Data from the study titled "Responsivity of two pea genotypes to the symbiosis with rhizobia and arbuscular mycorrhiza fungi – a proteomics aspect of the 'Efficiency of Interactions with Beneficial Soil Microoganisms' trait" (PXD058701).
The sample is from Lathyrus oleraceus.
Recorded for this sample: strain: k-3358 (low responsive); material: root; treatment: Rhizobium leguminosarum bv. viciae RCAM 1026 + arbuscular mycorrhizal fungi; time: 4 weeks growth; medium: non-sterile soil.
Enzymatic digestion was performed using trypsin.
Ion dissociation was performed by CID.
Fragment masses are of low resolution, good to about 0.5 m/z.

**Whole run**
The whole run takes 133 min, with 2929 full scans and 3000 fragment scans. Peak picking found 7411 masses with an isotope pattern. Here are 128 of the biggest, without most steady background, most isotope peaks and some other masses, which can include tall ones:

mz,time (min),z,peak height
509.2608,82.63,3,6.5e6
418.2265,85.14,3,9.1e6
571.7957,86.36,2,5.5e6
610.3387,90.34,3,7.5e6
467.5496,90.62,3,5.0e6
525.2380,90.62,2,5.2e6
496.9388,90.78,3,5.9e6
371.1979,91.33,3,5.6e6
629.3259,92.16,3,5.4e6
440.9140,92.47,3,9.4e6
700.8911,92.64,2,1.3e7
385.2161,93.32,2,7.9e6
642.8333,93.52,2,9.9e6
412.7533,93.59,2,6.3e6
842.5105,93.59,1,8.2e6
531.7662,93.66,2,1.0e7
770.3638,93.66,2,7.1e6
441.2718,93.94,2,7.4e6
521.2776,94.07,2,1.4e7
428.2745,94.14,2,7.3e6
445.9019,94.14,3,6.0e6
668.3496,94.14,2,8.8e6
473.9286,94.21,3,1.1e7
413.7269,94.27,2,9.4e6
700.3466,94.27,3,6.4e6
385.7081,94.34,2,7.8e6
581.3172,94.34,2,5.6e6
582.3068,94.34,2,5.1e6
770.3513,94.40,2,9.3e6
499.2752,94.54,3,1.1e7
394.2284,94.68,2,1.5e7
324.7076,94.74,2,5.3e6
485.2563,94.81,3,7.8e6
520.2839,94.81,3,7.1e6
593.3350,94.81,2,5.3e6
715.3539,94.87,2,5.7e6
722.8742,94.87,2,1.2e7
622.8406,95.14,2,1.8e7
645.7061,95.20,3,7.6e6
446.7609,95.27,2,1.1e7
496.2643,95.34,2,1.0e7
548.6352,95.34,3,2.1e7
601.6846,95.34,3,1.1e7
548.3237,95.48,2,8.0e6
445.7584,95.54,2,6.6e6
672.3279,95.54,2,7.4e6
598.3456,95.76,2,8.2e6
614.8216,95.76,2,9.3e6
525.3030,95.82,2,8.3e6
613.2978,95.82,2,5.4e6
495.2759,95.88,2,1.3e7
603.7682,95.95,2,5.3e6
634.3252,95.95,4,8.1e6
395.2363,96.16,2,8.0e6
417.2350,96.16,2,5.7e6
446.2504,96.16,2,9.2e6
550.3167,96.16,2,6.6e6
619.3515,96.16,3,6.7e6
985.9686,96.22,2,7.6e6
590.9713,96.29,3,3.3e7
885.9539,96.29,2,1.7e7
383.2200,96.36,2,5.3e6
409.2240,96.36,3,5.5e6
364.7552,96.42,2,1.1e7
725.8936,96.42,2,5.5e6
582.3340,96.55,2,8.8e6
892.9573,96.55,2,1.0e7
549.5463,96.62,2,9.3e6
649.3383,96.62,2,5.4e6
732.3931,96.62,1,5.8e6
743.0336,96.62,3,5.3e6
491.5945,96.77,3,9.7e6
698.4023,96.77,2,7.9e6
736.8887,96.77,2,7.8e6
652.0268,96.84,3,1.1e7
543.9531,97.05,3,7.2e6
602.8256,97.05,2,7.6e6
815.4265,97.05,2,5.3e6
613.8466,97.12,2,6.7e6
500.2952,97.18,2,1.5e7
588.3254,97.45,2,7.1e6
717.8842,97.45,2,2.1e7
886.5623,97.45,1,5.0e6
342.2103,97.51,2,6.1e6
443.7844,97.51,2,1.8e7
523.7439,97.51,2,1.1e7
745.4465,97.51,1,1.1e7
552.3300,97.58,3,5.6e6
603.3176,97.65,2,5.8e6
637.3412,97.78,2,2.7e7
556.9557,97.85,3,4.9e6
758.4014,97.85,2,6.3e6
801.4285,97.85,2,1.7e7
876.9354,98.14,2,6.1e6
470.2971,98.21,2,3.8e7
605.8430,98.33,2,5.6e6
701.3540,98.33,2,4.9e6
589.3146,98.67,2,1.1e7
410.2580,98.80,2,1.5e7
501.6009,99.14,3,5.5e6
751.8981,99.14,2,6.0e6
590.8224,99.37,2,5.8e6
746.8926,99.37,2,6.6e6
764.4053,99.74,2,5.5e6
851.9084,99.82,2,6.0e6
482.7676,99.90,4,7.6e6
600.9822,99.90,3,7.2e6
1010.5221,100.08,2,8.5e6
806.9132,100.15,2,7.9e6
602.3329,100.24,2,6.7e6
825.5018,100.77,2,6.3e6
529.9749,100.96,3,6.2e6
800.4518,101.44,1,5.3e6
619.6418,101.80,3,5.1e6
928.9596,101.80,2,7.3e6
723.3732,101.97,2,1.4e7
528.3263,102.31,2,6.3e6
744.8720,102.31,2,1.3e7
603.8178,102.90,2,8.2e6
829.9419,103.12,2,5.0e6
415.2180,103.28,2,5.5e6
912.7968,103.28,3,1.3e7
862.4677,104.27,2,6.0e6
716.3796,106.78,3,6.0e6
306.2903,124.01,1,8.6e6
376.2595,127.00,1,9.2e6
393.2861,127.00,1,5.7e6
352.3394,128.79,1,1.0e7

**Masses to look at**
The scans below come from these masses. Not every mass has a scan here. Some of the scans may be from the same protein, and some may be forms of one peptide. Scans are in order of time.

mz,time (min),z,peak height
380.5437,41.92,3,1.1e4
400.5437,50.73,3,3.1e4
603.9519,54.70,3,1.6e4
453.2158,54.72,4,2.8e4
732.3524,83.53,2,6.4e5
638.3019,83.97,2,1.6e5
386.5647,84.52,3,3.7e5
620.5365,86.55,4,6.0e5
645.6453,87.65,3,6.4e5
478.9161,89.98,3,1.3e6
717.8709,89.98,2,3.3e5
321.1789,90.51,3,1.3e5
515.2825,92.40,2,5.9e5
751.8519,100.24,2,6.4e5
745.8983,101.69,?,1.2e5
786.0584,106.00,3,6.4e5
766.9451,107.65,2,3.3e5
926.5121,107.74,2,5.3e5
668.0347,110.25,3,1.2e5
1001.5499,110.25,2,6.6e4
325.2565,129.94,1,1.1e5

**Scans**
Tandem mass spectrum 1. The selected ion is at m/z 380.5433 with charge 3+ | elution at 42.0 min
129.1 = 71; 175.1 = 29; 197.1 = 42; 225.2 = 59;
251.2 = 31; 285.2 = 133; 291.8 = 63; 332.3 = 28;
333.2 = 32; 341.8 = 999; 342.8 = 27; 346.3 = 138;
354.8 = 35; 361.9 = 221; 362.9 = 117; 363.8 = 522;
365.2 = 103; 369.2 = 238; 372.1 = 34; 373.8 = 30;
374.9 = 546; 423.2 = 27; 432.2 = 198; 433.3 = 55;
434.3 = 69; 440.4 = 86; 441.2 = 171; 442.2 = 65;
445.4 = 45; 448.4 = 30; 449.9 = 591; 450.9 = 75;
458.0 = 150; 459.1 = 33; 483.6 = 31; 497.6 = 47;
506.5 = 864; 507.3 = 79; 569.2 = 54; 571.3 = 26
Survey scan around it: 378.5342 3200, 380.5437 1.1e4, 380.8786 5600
Best candidate: KISEIHQER (very strong, 99%)
From: NADP-dependent oxidoreductase domain-containing protein (KIW84_053045, A0A9D4WP95)
Peak assignments:
- y1+, 175.1
- b2-NH3+, 225.2
- y4++, 285.2
- y5++, 341.8
- b6++, 354.8
- precursor-H2O+++, 374.9
- y3+, 432.2
- y3+ M+1, 433.3
- y7++, 449.9
- y8++, 506.5
- y4+, 569.2
- b5+, 571.3

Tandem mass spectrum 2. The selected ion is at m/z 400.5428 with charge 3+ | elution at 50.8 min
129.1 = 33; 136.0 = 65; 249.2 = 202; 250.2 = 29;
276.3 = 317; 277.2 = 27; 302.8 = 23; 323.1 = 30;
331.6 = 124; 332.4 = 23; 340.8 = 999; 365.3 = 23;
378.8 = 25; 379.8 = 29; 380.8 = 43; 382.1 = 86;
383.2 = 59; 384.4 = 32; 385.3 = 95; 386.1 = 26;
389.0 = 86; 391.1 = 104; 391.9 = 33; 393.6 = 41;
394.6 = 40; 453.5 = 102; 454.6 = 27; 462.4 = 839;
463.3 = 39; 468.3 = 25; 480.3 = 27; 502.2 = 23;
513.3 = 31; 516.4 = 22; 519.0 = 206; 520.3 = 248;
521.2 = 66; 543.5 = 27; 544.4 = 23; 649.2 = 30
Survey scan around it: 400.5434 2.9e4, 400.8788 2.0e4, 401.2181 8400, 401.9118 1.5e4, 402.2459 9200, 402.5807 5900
Best candidate: YLKDEGYRR (very strong, 98%)
From: NADH dehydrogenase [ubiquinone] 1 alpha subcomplex subunit 12 (KIW84_046211, A0A9D4XQD0)
Peak assignments:
- a2+, 249.2
- y4++, 276.3
- y5-H2O++, 331.6
- y5++, 340.8
- y7-H2O++, 453.5
- y7++, 462.4
- b8++, 513.3
- y8++, 519.0
- b4+, 520.3
- b4+ M+1, 521.2
- b5+, 649.2

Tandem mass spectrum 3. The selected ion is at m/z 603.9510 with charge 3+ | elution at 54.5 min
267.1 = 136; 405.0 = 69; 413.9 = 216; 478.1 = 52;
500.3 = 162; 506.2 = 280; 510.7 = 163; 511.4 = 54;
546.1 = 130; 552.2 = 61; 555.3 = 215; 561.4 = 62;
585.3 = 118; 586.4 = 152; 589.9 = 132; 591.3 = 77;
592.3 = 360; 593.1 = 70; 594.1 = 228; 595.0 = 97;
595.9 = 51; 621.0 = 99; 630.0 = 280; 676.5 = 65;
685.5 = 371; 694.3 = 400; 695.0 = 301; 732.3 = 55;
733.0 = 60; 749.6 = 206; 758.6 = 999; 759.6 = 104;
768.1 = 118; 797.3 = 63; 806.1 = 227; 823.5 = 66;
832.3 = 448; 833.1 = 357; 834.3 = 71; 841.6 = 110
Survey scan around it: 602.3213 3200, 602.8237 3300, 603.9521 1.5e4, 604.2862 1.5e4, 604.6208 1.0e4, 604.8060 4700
Best candidate: FFKESSEEERGHAEK (very strong, 99%)
From: Ferritin (KIW84_021039, A0A9D4Y7B2)
Peak assignments:
- a2+, 267.1
- y7++, 413.9
- y8++, 478.1
- y13+++, 506.2
- b4+, 552.2
- y14+++ or b14+++, 555.3
- y10++, 586.4
- y11++, 630.0
- y12-H2O++, 685.5
- y12++, 694.3
- b12++, 732.3
- y13++, 758.6
- b13++, 768.1
- b14++ or y14++, 832.3

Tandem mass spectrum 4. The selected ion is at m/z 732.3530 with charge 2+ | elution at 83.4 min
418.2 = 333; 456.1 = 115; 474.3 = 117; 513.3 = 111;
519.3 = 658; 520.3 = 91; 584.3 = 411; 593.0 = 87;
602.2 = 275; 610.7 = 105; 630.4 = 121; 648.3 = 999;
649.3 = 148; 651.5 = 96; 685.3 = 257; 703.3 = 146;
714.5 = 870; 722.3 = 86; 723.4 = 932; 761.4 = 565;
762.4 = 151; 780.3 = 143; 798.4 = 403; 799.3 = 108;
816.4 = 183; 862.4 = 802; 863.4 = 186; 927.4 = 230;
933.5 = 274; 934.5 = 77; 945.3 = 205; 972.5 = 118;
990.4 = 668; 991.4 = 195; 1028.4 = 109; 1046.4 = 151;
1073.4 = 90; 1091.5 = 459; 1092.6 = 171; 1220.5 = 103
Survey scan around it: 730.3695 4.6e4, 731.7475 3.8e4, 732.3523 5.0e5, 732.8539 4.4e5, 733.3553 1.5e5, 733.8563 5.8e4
Best candidate: SGVETGATLETGGER (very strong, 99%)
From: aldehyde dehydrogenase (NAD(+)) (KIW84_043710, A0A9D5APG0)
Peak assignments:
- y4+, 418.2
- b5-H2O+, 456.1
- b5+, 474.3
- b6-H2O+, 513.3
- y5+, 519.3
- y5+ M+1, 520.3
- b7-H2O+, 584.3
- b7+, 602.2
- y12++, 610.7
- y6+, 648.3
- y6+ M+1, 649.3
- y13-H2O++, 651.5
- b8-H2O+, 685.3
- b8+, 703.3
- precursor-H2O++, 723.4
- y7+, 761.4
- y7+ M+1, 762.4
- b9-H2O+, 798.4
- b9-H2O+ M+1, 799.3
- b9+, 816.4
- y8+, 862.4
- y8+ M+1, 863.4
- b10-H2O+, 927.4
- y9+, 933.5
- y9+ M+1, 934.5
- b10+, 945.3
- y10-H2O+, 972.5
- y10+, 990.4
- y10+ M+1, 991.4
- b11-H2O+, 1028.4
- b11+, 1046.4
- y11+, 1091.5
- y11+ M+1, 1092.6
- y12+, 1220.5

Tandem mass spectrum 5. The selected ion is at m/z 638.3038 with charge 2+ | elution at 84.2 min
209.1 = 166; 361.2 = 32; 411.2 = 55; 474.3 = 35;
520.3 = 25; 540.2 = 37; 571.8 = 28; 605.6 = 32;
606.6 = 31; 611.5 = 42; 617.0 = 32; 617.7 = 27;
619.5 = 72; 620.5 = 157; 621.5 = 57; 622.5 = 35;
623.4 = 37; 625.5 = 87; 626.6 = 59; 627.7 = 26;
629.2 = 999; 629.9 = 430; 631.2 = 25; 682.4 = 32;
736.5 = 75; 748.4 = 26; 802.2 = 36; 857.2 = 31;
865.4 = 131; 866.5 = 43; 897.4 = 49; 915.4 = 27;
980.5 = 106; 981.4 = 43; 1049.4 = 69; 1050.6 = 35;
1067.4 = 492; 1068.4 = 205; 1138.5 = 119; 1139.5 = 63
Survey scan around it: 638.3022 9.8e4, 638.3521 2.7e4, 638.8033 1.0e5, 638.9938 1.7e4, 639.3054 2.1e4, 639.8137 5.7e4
Best candidate: HASDEVYLGER (very strong, 99%)
From: Lipoxygenase (KIW84_045813, A0A9D5ASA5)
Peak assignments:
- b2+, 209.1
- y3+, 361.2
- b4+, 411.2
- y4+, 474.3
- b5+, 540.2
- precursor-H2O++, 629.2
- y6+, 736.5
- b7+, 802.2
- y7+, 865.4
- y7+ M+1, 866.5
- b8-H2O+, 897.4
- b8+, 915.4
- y8+, 980.5
- y8+ M+1, 981.4
- y9-H2O+, 1049.4
- y9-H2O+ M+1, 1050.6
- y9+, 1067.4
- y9+ M+1, 1068.4
- y10+, 1138.5
- y10+ M+1, 1139.5

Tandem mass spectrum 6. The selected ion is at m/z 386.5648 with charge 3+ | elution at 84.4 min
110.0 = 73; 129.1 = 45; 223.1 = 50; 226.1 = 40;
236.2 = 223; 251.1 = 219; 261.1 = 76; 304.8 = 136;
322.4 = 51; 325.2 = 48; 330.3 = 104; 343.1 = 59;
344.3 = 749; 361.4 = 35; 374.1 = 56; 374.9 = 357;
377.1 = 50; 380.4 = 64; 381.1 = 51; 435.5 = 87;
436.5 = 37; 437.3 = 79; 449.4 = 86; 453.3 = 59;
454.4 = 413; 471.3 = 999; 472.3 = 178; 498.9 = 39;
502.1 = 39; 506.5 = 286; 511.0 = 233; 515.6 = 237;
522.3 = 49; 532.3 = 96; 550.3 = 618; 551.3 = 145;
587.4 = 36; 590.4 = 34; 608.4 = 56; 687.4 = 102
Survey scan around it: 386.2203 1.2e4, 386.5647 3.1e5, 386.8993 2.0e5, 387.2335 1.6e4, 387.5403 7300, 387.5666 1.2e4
Best candidate: HLSVLHPINK (very strong, 99%)
From: Lipoxygenase (KIW84_045813, A0A9D5ASA5)
Peak assignments:
- y1-H2O+, 129.1
- a2+, 223.1
- y4++, 236.2
- b2+, 251.1
- y2+, 261.1
- y5++, 304.8
- b6++, 344.3
- y6++, 361.4
- y3+, 374.1
- b4+, 437.3
- b8++, 449.4
- y4-H2O+, 453.3
- y8++, 454.4
- y4+, 471.3
- y4+ M+1, 472.3
- b9++, 506.5
- y9++, 511.0
- b5-H2O+, 532.3
- b5+, 550.3
- b5+ M+1, 551.3
- y5+, 608.4
- b6+, 687.4

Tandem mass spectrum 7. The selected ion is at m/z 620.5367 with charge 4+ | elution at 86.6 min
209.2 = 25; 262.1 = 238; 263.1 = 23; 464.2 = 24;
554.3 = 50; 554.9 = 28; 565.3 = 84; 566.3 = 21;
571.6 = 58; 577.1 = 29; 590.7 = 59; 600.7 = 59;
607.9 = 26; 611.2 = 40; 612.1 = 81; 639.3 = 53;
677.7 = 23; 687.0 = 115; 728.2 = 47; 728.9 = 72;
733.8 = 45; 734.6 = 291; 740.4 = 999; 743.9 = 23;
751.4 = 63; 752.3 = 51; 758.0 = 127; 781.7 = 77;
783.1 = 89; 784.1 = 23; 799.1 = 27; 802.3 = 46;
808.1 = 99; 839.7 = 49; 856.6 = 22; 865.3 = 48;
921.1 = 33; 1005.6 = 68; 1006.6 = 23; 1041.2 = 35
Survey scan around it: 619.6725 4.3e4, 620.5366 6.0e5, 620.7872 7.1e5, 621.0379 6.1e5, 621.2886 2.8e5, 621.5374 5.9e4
Best candidate: HASDEVYLGERDNKNWTSDSR (very strong, 99%)
From: Lipoxygenase (KIW84_045813, A0A9D5ASA5)
Peak assignments:
- b2+, 209.2
- y2+, 262.1
- y4+, 464.2
- y5+, 565.3
- y5+ M+1, 566.3
- y10++, 612.1
- b6+, 639.3
- b12++, 687.0
- b19+++, 740.4
- b13++, 743.9
- y6+, 751.4
- y19+++, 758.0
- y13++, 783.1
- b7+, 802.3
- b14++, 808.1
- y7+, 865.3
- y15++, 921.1

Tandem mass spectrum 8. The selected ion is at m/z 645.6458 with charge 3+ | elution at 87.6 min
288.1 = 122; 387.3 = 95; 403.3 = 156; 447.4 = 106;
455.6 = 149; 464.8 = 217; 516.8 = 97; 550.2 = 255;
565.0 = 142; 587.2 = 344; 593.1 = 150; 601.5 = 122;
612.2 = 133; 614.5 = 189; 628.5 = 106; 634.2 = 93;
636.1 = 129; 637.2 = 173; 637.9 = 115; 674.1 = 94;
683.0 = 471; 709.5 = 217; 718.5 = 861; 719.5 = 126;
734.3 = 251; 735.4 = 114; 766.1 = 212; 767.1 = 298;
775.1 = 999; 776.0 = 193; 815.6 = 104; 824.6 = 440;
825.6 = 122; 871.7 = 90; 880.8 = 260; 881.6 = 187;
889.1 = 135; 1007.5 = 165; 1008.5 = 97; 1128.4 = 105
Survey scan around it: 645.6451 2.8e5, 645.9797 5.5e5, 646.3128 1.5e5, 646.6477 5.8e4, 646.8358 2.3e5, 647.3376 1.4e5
Best candidate: TGEVIAHVAEGHSEDIDR (very strong, 99%)
From: aldehyde dehydrogenase (NAD(+)) (KIW84_043710, A0A9D5APG0)
Peak assignments:
- b3+, 288.1
- b4+, 387.3
- y3+, 403.3
- y8++, 464.8
- y15+++, 550.2
- y10++, 565.0
- b12++, 601.5
- y17+++, 612.2
- y11++, 614.5
- y12++, 683.0
- b14++ or y13-H2O++, 709.5
- y13++, 718.5
- y6+, 734.3
- y6+ M+1, 735.4
- b15++, 767.1
- y14++, 775.1
- y15++, 824.6
- b17++, 880.8
- y16++, 889.1
- b10+, 1007.5
- b10+ M+1, 1008.5
- y10+, 1128.4

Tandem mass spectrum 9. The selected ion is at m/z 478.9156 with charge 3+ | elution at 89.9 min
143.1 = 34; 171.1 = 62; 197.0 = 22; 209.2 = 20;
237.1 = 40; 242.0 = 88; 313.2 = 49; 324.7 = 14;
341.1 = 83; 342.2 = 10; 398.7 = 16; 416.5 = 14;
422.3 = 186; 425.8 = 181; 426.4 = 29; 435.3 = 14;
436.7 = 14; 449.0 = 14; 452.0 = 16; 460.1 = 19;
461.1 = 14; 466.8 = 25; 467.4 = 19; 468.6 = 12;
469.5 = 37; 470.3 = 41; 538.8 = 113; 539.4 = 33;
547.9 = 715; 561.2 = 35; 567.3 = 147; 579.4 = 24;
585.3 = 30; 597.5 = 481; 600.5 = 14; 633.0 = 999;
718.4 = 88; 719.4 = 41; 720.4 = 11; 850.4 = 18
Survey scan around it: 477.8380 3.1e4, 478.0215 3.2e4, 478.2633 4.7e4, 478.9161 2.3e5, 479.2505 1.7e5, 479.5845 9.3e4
Best candidate: GLAVEDPSSPHGLR (strong, 90%)
From: Lipoxygenase (KIW84_045813, A0A9D5ASA5)
Peak assignments:
- a2+, 143.1
- b2+, 171.1
- b3+, 242.0
- a4+, 313.2
- b4+, 341.1
- y12+++, 422.3
- y8++, 425.8
- b5+, 470.3
- y10-H2O++, 538.8
- y10++, 547.9
- y5-H2O+, 561.2
- b6-H2O+, 567.3
- y5+, 579.4
- b6+, 585.3
- y11++, 597.5
- y12++, 633.0
- y8+, 850.4

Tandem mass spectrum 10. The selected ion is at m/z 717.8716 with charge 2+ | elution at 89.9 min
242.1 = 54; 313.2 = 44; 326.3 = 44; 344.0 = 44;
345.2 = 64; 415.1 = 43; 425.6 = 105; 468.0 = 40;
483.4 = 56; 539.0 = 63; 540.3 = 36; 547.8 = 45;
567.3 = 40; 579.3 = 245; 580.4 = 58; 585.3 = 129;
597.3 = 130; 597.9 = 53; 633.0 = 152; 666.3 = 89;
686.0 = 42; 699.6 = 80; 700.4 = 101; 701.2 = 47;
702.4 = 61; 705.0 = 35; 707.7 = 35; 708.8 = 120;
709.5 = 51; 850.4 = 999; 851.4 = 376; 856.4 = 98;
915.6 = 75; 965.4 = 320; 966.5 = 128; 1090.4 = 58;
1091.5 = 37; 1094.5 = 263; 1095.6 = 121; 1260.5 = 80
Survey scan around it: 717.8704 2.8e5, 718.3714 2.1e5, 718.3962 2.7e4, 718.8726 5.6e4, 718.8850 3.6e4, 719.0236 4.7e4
The same neutral mass as scan 9, at another charge and at about the same time. The peaks in common include that scan's b3+, b6+, y5+, y8+, y8++, y10++, y11++ and y12++.
Best candidate: GLAVEDPSSPHGLR (very strong, 99%)
From: Lipoxygenase (KIW84_045813, A0A9D5ASA5)
Peak assignments:
- b3+, 242.1
- a4+, 313.2
- y3+, 345.2
- y8++, 425.6
- y9++, 483.4
- y10++, 547.8
- b6-H2O+, 567.3
- y5+, 579.3
- y5+ M+1, 580.4
- b6+, 585.3
- y11++, 597.3
- y12++, 633.0
- y6+, 666.3
- precursor-H2O++, 708.8
- y8+, 850.4
- y8+ M+1, 851.4
- b9+, 856.4
- y9+, 965.4
- y9+ M+1, 966.5
- b11+, 1090.4
- b11+ M+1, 1091.5
- y10+, 1094.5
- y10+ M+1, 1095.6
- b13+, 1260.5

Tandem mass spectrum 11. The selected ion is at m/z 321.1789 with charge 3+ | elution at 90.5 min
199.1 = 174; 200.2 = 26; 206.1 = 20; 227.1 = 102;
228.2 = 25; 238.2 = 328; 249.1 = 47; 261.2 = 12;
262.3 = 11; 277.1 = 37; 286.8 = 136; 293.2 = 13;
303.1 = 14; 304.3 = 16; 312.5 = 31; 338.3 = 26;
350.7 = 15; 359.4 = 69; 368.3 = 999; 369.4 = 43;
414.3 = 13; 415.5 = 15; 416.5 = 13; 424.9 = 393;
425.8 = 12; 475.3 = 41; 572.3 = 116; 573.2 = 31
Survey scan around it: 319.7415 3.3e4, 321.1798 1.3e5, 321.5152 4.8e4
Best candidate: LLYPHYR (very strong, 98%)
From: Lipoxygenase (KIW84_045813, A0A9D5ASA5)
Peak assignments:
- a2+, 199.1
- b2+, 227.1
- y3++, 238.2
- y4++, 286.8
- y2+, 338.3
- y5++, 368.3
- y6++, 424.9
- y3+, 475.3
- y4+, 572.3
- y4+ M+1, 573.2

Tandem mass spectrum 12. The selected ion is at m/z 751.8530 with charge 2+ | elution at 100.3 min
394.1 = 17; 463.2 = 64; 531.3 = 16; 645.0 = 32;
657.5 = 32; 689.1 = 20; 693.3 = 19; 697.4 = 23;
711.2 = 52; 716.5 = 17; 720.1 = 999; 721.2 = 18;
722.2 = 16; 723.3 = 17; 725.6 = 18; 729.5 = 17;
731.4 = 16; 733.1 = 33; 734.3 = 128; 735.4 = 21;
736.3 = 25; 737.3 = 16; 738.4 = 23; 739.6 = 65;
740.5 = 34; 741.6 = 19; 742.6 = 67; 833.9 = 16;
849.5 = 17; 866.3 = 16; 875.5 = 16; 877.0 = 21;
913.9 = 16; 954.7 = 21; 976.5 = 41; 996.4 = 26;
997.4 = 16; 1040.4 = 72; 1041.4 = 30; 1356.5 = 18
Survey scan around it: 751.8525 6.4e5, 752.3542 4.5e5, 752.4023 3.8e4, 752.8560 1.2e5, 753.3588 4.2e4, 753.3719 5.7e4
Best candidate: [Acetyl]-M[Oxidation]FGIFDRDTSQK (very strong, 99%)
From: Lipoxygenase (KIW84_024347, A0A9D4YFD1)
Peak assignments:
- y4+, 463.2
- y11++, 657.5
- y6+, 734.3
- y6+ M+1, 735.4
- y8+, 996.4
- y8+ M+1, 997.4
- b8+, 1040.4
- b8+ M+1, 1041.4

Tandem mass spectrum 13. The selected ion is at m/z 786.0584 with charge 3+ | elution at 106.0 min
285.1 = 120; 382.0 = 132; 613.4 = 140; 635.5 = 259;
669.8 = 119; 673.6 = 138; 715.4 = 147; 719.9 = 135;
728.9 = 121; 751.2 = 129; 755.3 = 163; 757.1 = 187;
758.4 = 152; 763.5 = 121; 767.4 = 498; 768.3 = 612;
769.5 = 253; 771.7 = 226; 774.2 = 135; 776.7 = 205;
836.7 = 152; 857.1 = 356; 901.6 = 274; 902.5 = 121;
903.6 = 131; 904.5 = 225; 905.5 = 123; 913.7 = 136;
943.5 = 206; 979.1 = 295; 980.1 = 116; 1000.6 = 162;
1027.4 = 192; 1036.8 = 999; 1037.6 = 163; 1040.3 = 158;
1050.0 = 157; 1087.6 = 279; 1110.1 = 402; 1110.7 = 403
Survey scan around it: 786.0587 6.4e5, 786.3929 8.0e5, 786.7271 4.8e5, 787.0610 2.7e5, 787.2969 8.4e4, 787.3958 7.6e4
Best candidate: HFDAAAAYGVEHSVGEAIAEALK (very strong, 99%)
From: NADP-dependent oxidoreductase domain-containing protein (KIW84_053045, A0A9D4WP95)
Peak assignments:
- b2+, 285.1
- b12++, 635.5
- b13-H2O++, 669.8
- y7+, 715.4
- y15++, 755.3
- b15++, 757.1
- b17++, 857.1
- y9+, 901.6
- y9+ M+1, 902.5
- b9+, 904.5
- b9+ M+1, 905.5
- b18++, 913.7
- y19++, 943.5
- y20++, 979.1
- y10+, 1000.6
- y21++, 1036.8
- y11+, 1087.6
- y22++, 1110.1

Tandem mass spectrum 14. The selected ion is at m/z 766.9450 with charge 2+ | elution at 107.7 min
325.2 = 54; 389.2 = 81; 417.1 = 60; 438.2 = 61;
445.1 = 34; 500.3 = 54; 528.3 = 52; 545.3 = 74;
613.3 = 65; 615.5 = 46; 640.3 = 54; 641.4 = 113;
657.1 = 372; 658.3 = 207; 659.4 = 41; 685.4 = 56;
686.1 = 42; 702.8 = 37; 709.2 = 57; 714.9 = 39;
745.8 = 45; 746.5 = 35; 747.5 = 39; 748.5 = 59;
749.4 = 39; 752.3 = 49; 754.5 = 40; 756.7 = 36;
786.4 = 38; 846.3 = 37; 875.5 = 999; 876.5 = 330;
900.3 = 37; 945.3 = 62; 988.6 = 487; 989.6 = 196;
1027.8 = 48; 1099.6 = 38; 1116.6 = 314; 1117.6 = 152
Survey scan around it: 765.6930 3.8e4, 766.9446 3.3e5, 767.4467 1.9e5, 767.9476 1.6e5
Best candidate: YGPVQLPYTLLLR (very strong, 99%)
From: Lipoxygenase (KIW84_045813, A0A9D5ASA5)
Peak assignments:
- a4+, 389.2
- b4+, 417.1
- y7++, 438.2
- b5-NH3+, 528.3
- b5+, 545.3
- y5+, 615.5
- b6-H2O+, 640.3
- b6-NH3+, 641.4
- y11++, 657.1
- b6+, 658.3
- b6+ M+1, 659.4
- y12++, 685.4
- y7+, 875.5
- y7+ M+1, 876.5
- y8+, 988.6
- y8+ M+1, 989.6
- y9-NH3+, 1099.6
- y9+, 1116.6
- y9+ M+1, 1117.6

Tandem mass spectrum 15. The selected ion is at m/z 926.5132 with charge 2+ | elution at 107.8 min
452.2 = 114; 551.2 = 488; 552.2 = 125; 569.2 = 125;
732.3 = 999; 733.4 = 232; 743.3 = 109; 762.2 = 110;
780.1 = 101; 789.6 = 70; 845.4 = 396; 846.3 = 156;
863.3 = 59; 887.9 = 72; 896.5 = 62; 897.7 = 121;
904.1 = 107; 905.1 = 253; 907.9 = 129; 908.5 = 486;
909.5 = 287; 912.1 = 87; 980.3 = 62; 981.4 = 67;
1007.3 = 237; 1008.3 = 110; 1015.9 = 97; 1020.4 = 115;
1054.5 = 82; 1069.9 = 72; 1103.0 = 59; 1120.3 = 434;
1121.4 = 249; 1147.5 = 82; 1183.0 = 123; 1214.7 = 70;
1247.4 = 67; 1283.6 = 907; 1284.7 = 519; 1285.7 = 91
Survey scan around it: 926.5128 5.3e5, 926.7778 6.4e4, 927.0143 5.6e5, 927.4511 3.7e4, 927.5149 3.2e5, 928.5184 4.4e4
Best candidate: [Acetyl]-AAALTVPEIVLPSSTGQR (weak, 60%); else another sequence or form (weak, 40%)
From: NADP-dependent oxidoreductase domain-containing protein (KIW84_053045, A0A9D4WP95), if the peptide is right
Peak assignments:
- b5-H2O+, 452.2
- b6-H2O+, 551.2
- b6-H2O+ M+1, 552.2
- b6+, 569.2
- y7+, 732.3
- y7+ M+1, 733.4
- y8+, 845.4
- y8+ M+1, 846.3
- b9+, 908.5
- b9+ M+1, 909.5
- y12+, 1283.6
- y12+ M+1, 1284.7

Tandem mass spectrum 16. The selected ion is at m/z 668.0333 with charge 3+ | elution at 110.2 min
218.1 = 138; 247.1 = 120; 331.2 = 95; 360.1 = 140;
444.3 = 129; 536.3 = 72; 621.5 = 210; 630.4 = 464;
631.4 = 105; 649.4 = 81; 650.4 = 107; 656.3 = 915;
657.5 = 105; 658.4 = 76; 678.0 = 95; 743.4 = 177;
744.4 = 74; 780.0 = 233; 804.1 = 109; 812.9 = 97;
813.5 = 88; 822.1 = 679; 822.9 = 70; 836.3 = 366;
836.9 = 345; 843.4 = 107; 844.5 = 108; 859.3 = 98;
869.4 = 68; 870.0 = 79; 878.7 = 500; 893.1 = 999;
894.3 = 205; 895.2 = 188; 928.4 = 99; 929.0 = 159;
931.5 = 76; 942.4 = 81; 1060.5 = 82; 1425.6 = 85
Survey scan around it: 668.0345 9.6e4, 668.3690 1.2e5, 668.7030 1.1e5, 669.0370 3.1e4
Best candidate: VFLPAEEGVESTIWLLAK (very strong, 99%)
From: Lipoxygenase (KIW84_045813, A0A9D5ASA5)
Peak assignments:
- y2+, 218.1
- b2+, 247.1
- y3+, 331.2
- b3+, 360.1
- y4+, 444.3
- b10++, 536.3
- b12-H2O++, 621.5
- y5+, 630.4
- y5+ M+1, 631.4
- b13-H2O++, 678.0
- y6+, 743.4
- y6+ M+1, 744.4
- b14++, 780.0
- y15-H2O++, 812.9
- y15++, 822.1
- b15++, 836.3
- b8+, 843.4
- y7+, 844.5
- y16-H2O++, 869.4
- y16++, 878.7
- b16++, 893.1
- b17++, 929.0
- y8+, 931.5
- b9+, 942.4
- y9+, 1060.5

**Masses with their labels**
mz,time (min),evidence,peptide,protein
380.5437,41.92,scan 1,KISEIHQER,NADP-dependent oxidoreductase domain-containing protein (A0A9D4WP95)
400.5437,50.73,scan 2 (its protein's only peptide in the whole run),YLKDEGYRR,NADH dehydrogenase [ubiquinone] 1 alpha subcomplex subunit 12 (A0A9D4XQD0) (rests on one peptide)
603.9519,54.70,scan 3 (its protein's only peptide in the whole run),FFKESSEEERGHAEK,Ferritin (A0A9D4Y7B2) (rests on one peptide)
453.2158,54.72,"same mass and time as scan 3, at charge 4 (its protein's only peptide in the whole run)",FFKESSEEERGHAEK,Ferritin (A0A9D4Y7B2) (rests on one peptide)
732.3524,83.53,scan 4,SGVETGATLETGGER,aldehyde dehydrogenase (NAD(+)) (A0A9D5APG0)
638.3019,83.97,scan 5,HASDEVYLGER,Lipoxygenase (A0A9D5ASA5)
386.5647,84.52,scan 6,HLSVLHPINK,Lipoxygenase (A0A9D5ASA5)
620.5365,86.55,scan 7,HASDEVYLGERDNKNWTSDSR,Lipoxygenase (A0A9D5ASA5)
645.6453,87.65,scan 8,TGEVIAHVAEGHSEDIDR,aldehyde dehydrogenase (NAD(+)) (A0A9D5APG0)
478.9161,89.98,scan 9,GLAVEDPSSPHGLR,Lipoxygenase (A0A9D5ASA5)
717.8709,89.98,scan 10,GLAVEDPSSPHGLR,Lipoxygenase (A0A9D5ASA5)
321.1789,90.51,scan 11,LLYPHYR,Lipoxygenase (A0A9D5ASA5)
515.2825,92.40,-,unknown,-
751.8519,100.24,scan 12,[Acetyl]-M[Oxidation]FGIFDRDTSQK,Lipoxygenase (A0A9D4YFD1)
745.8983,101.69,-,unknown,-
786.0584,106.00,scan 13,HFDAAAAYGVEHSVGEAIAEALK,NADP-dependent oxidoreductase domain-containing protein (A0A9D4WP95)
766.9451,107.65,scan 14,YGPVQLPYTLLLR,Lipoxygenase (A0A9D5ASA5)
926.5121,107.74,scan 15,[Acetyl]-AAALTVPEIVLPSSTGQR (uncertain),"NADP-dependent oxidoreductase domain-containing protein (A0A9D4WP95), if the peptide is right"
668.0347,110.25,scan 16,VFLPAEEGVESTIWLLAK,Lipoxygenase (A0A9D5ASA5)
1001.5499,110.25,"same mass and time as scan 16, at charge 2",VFLPAEEGVESTIWLLAK,Lipoxygenase (A0A9D5ASA5)
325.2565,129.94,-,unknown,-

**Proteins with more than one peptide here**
- Scans 1 and 13: 2 peptides of NADP-dependent oxidoreductase domain-containing protein (KIW84_053045, A0A9D4WP95). These scans cover residues 52-74 and 290-298 of its 315 residues. Scan 15 may belong here too.
- Scans 4 and 8: 2 peptides of aldehyde dehydrogenase (NAD(+)) (KIW84_043710, A0A9D5APG0). These scans cover residues 85-102 and 399-413 of its 541 residues.
- Scans 5, 6, 7, 9, 10, 11, 14 and 16: 7 peptides of Lipoxygenase (KIW84_045813, A0A9D5ASA5). These scans cover residues 496-513, 547-563, 619-632, 787-807 and 839-851 of its 868 residues.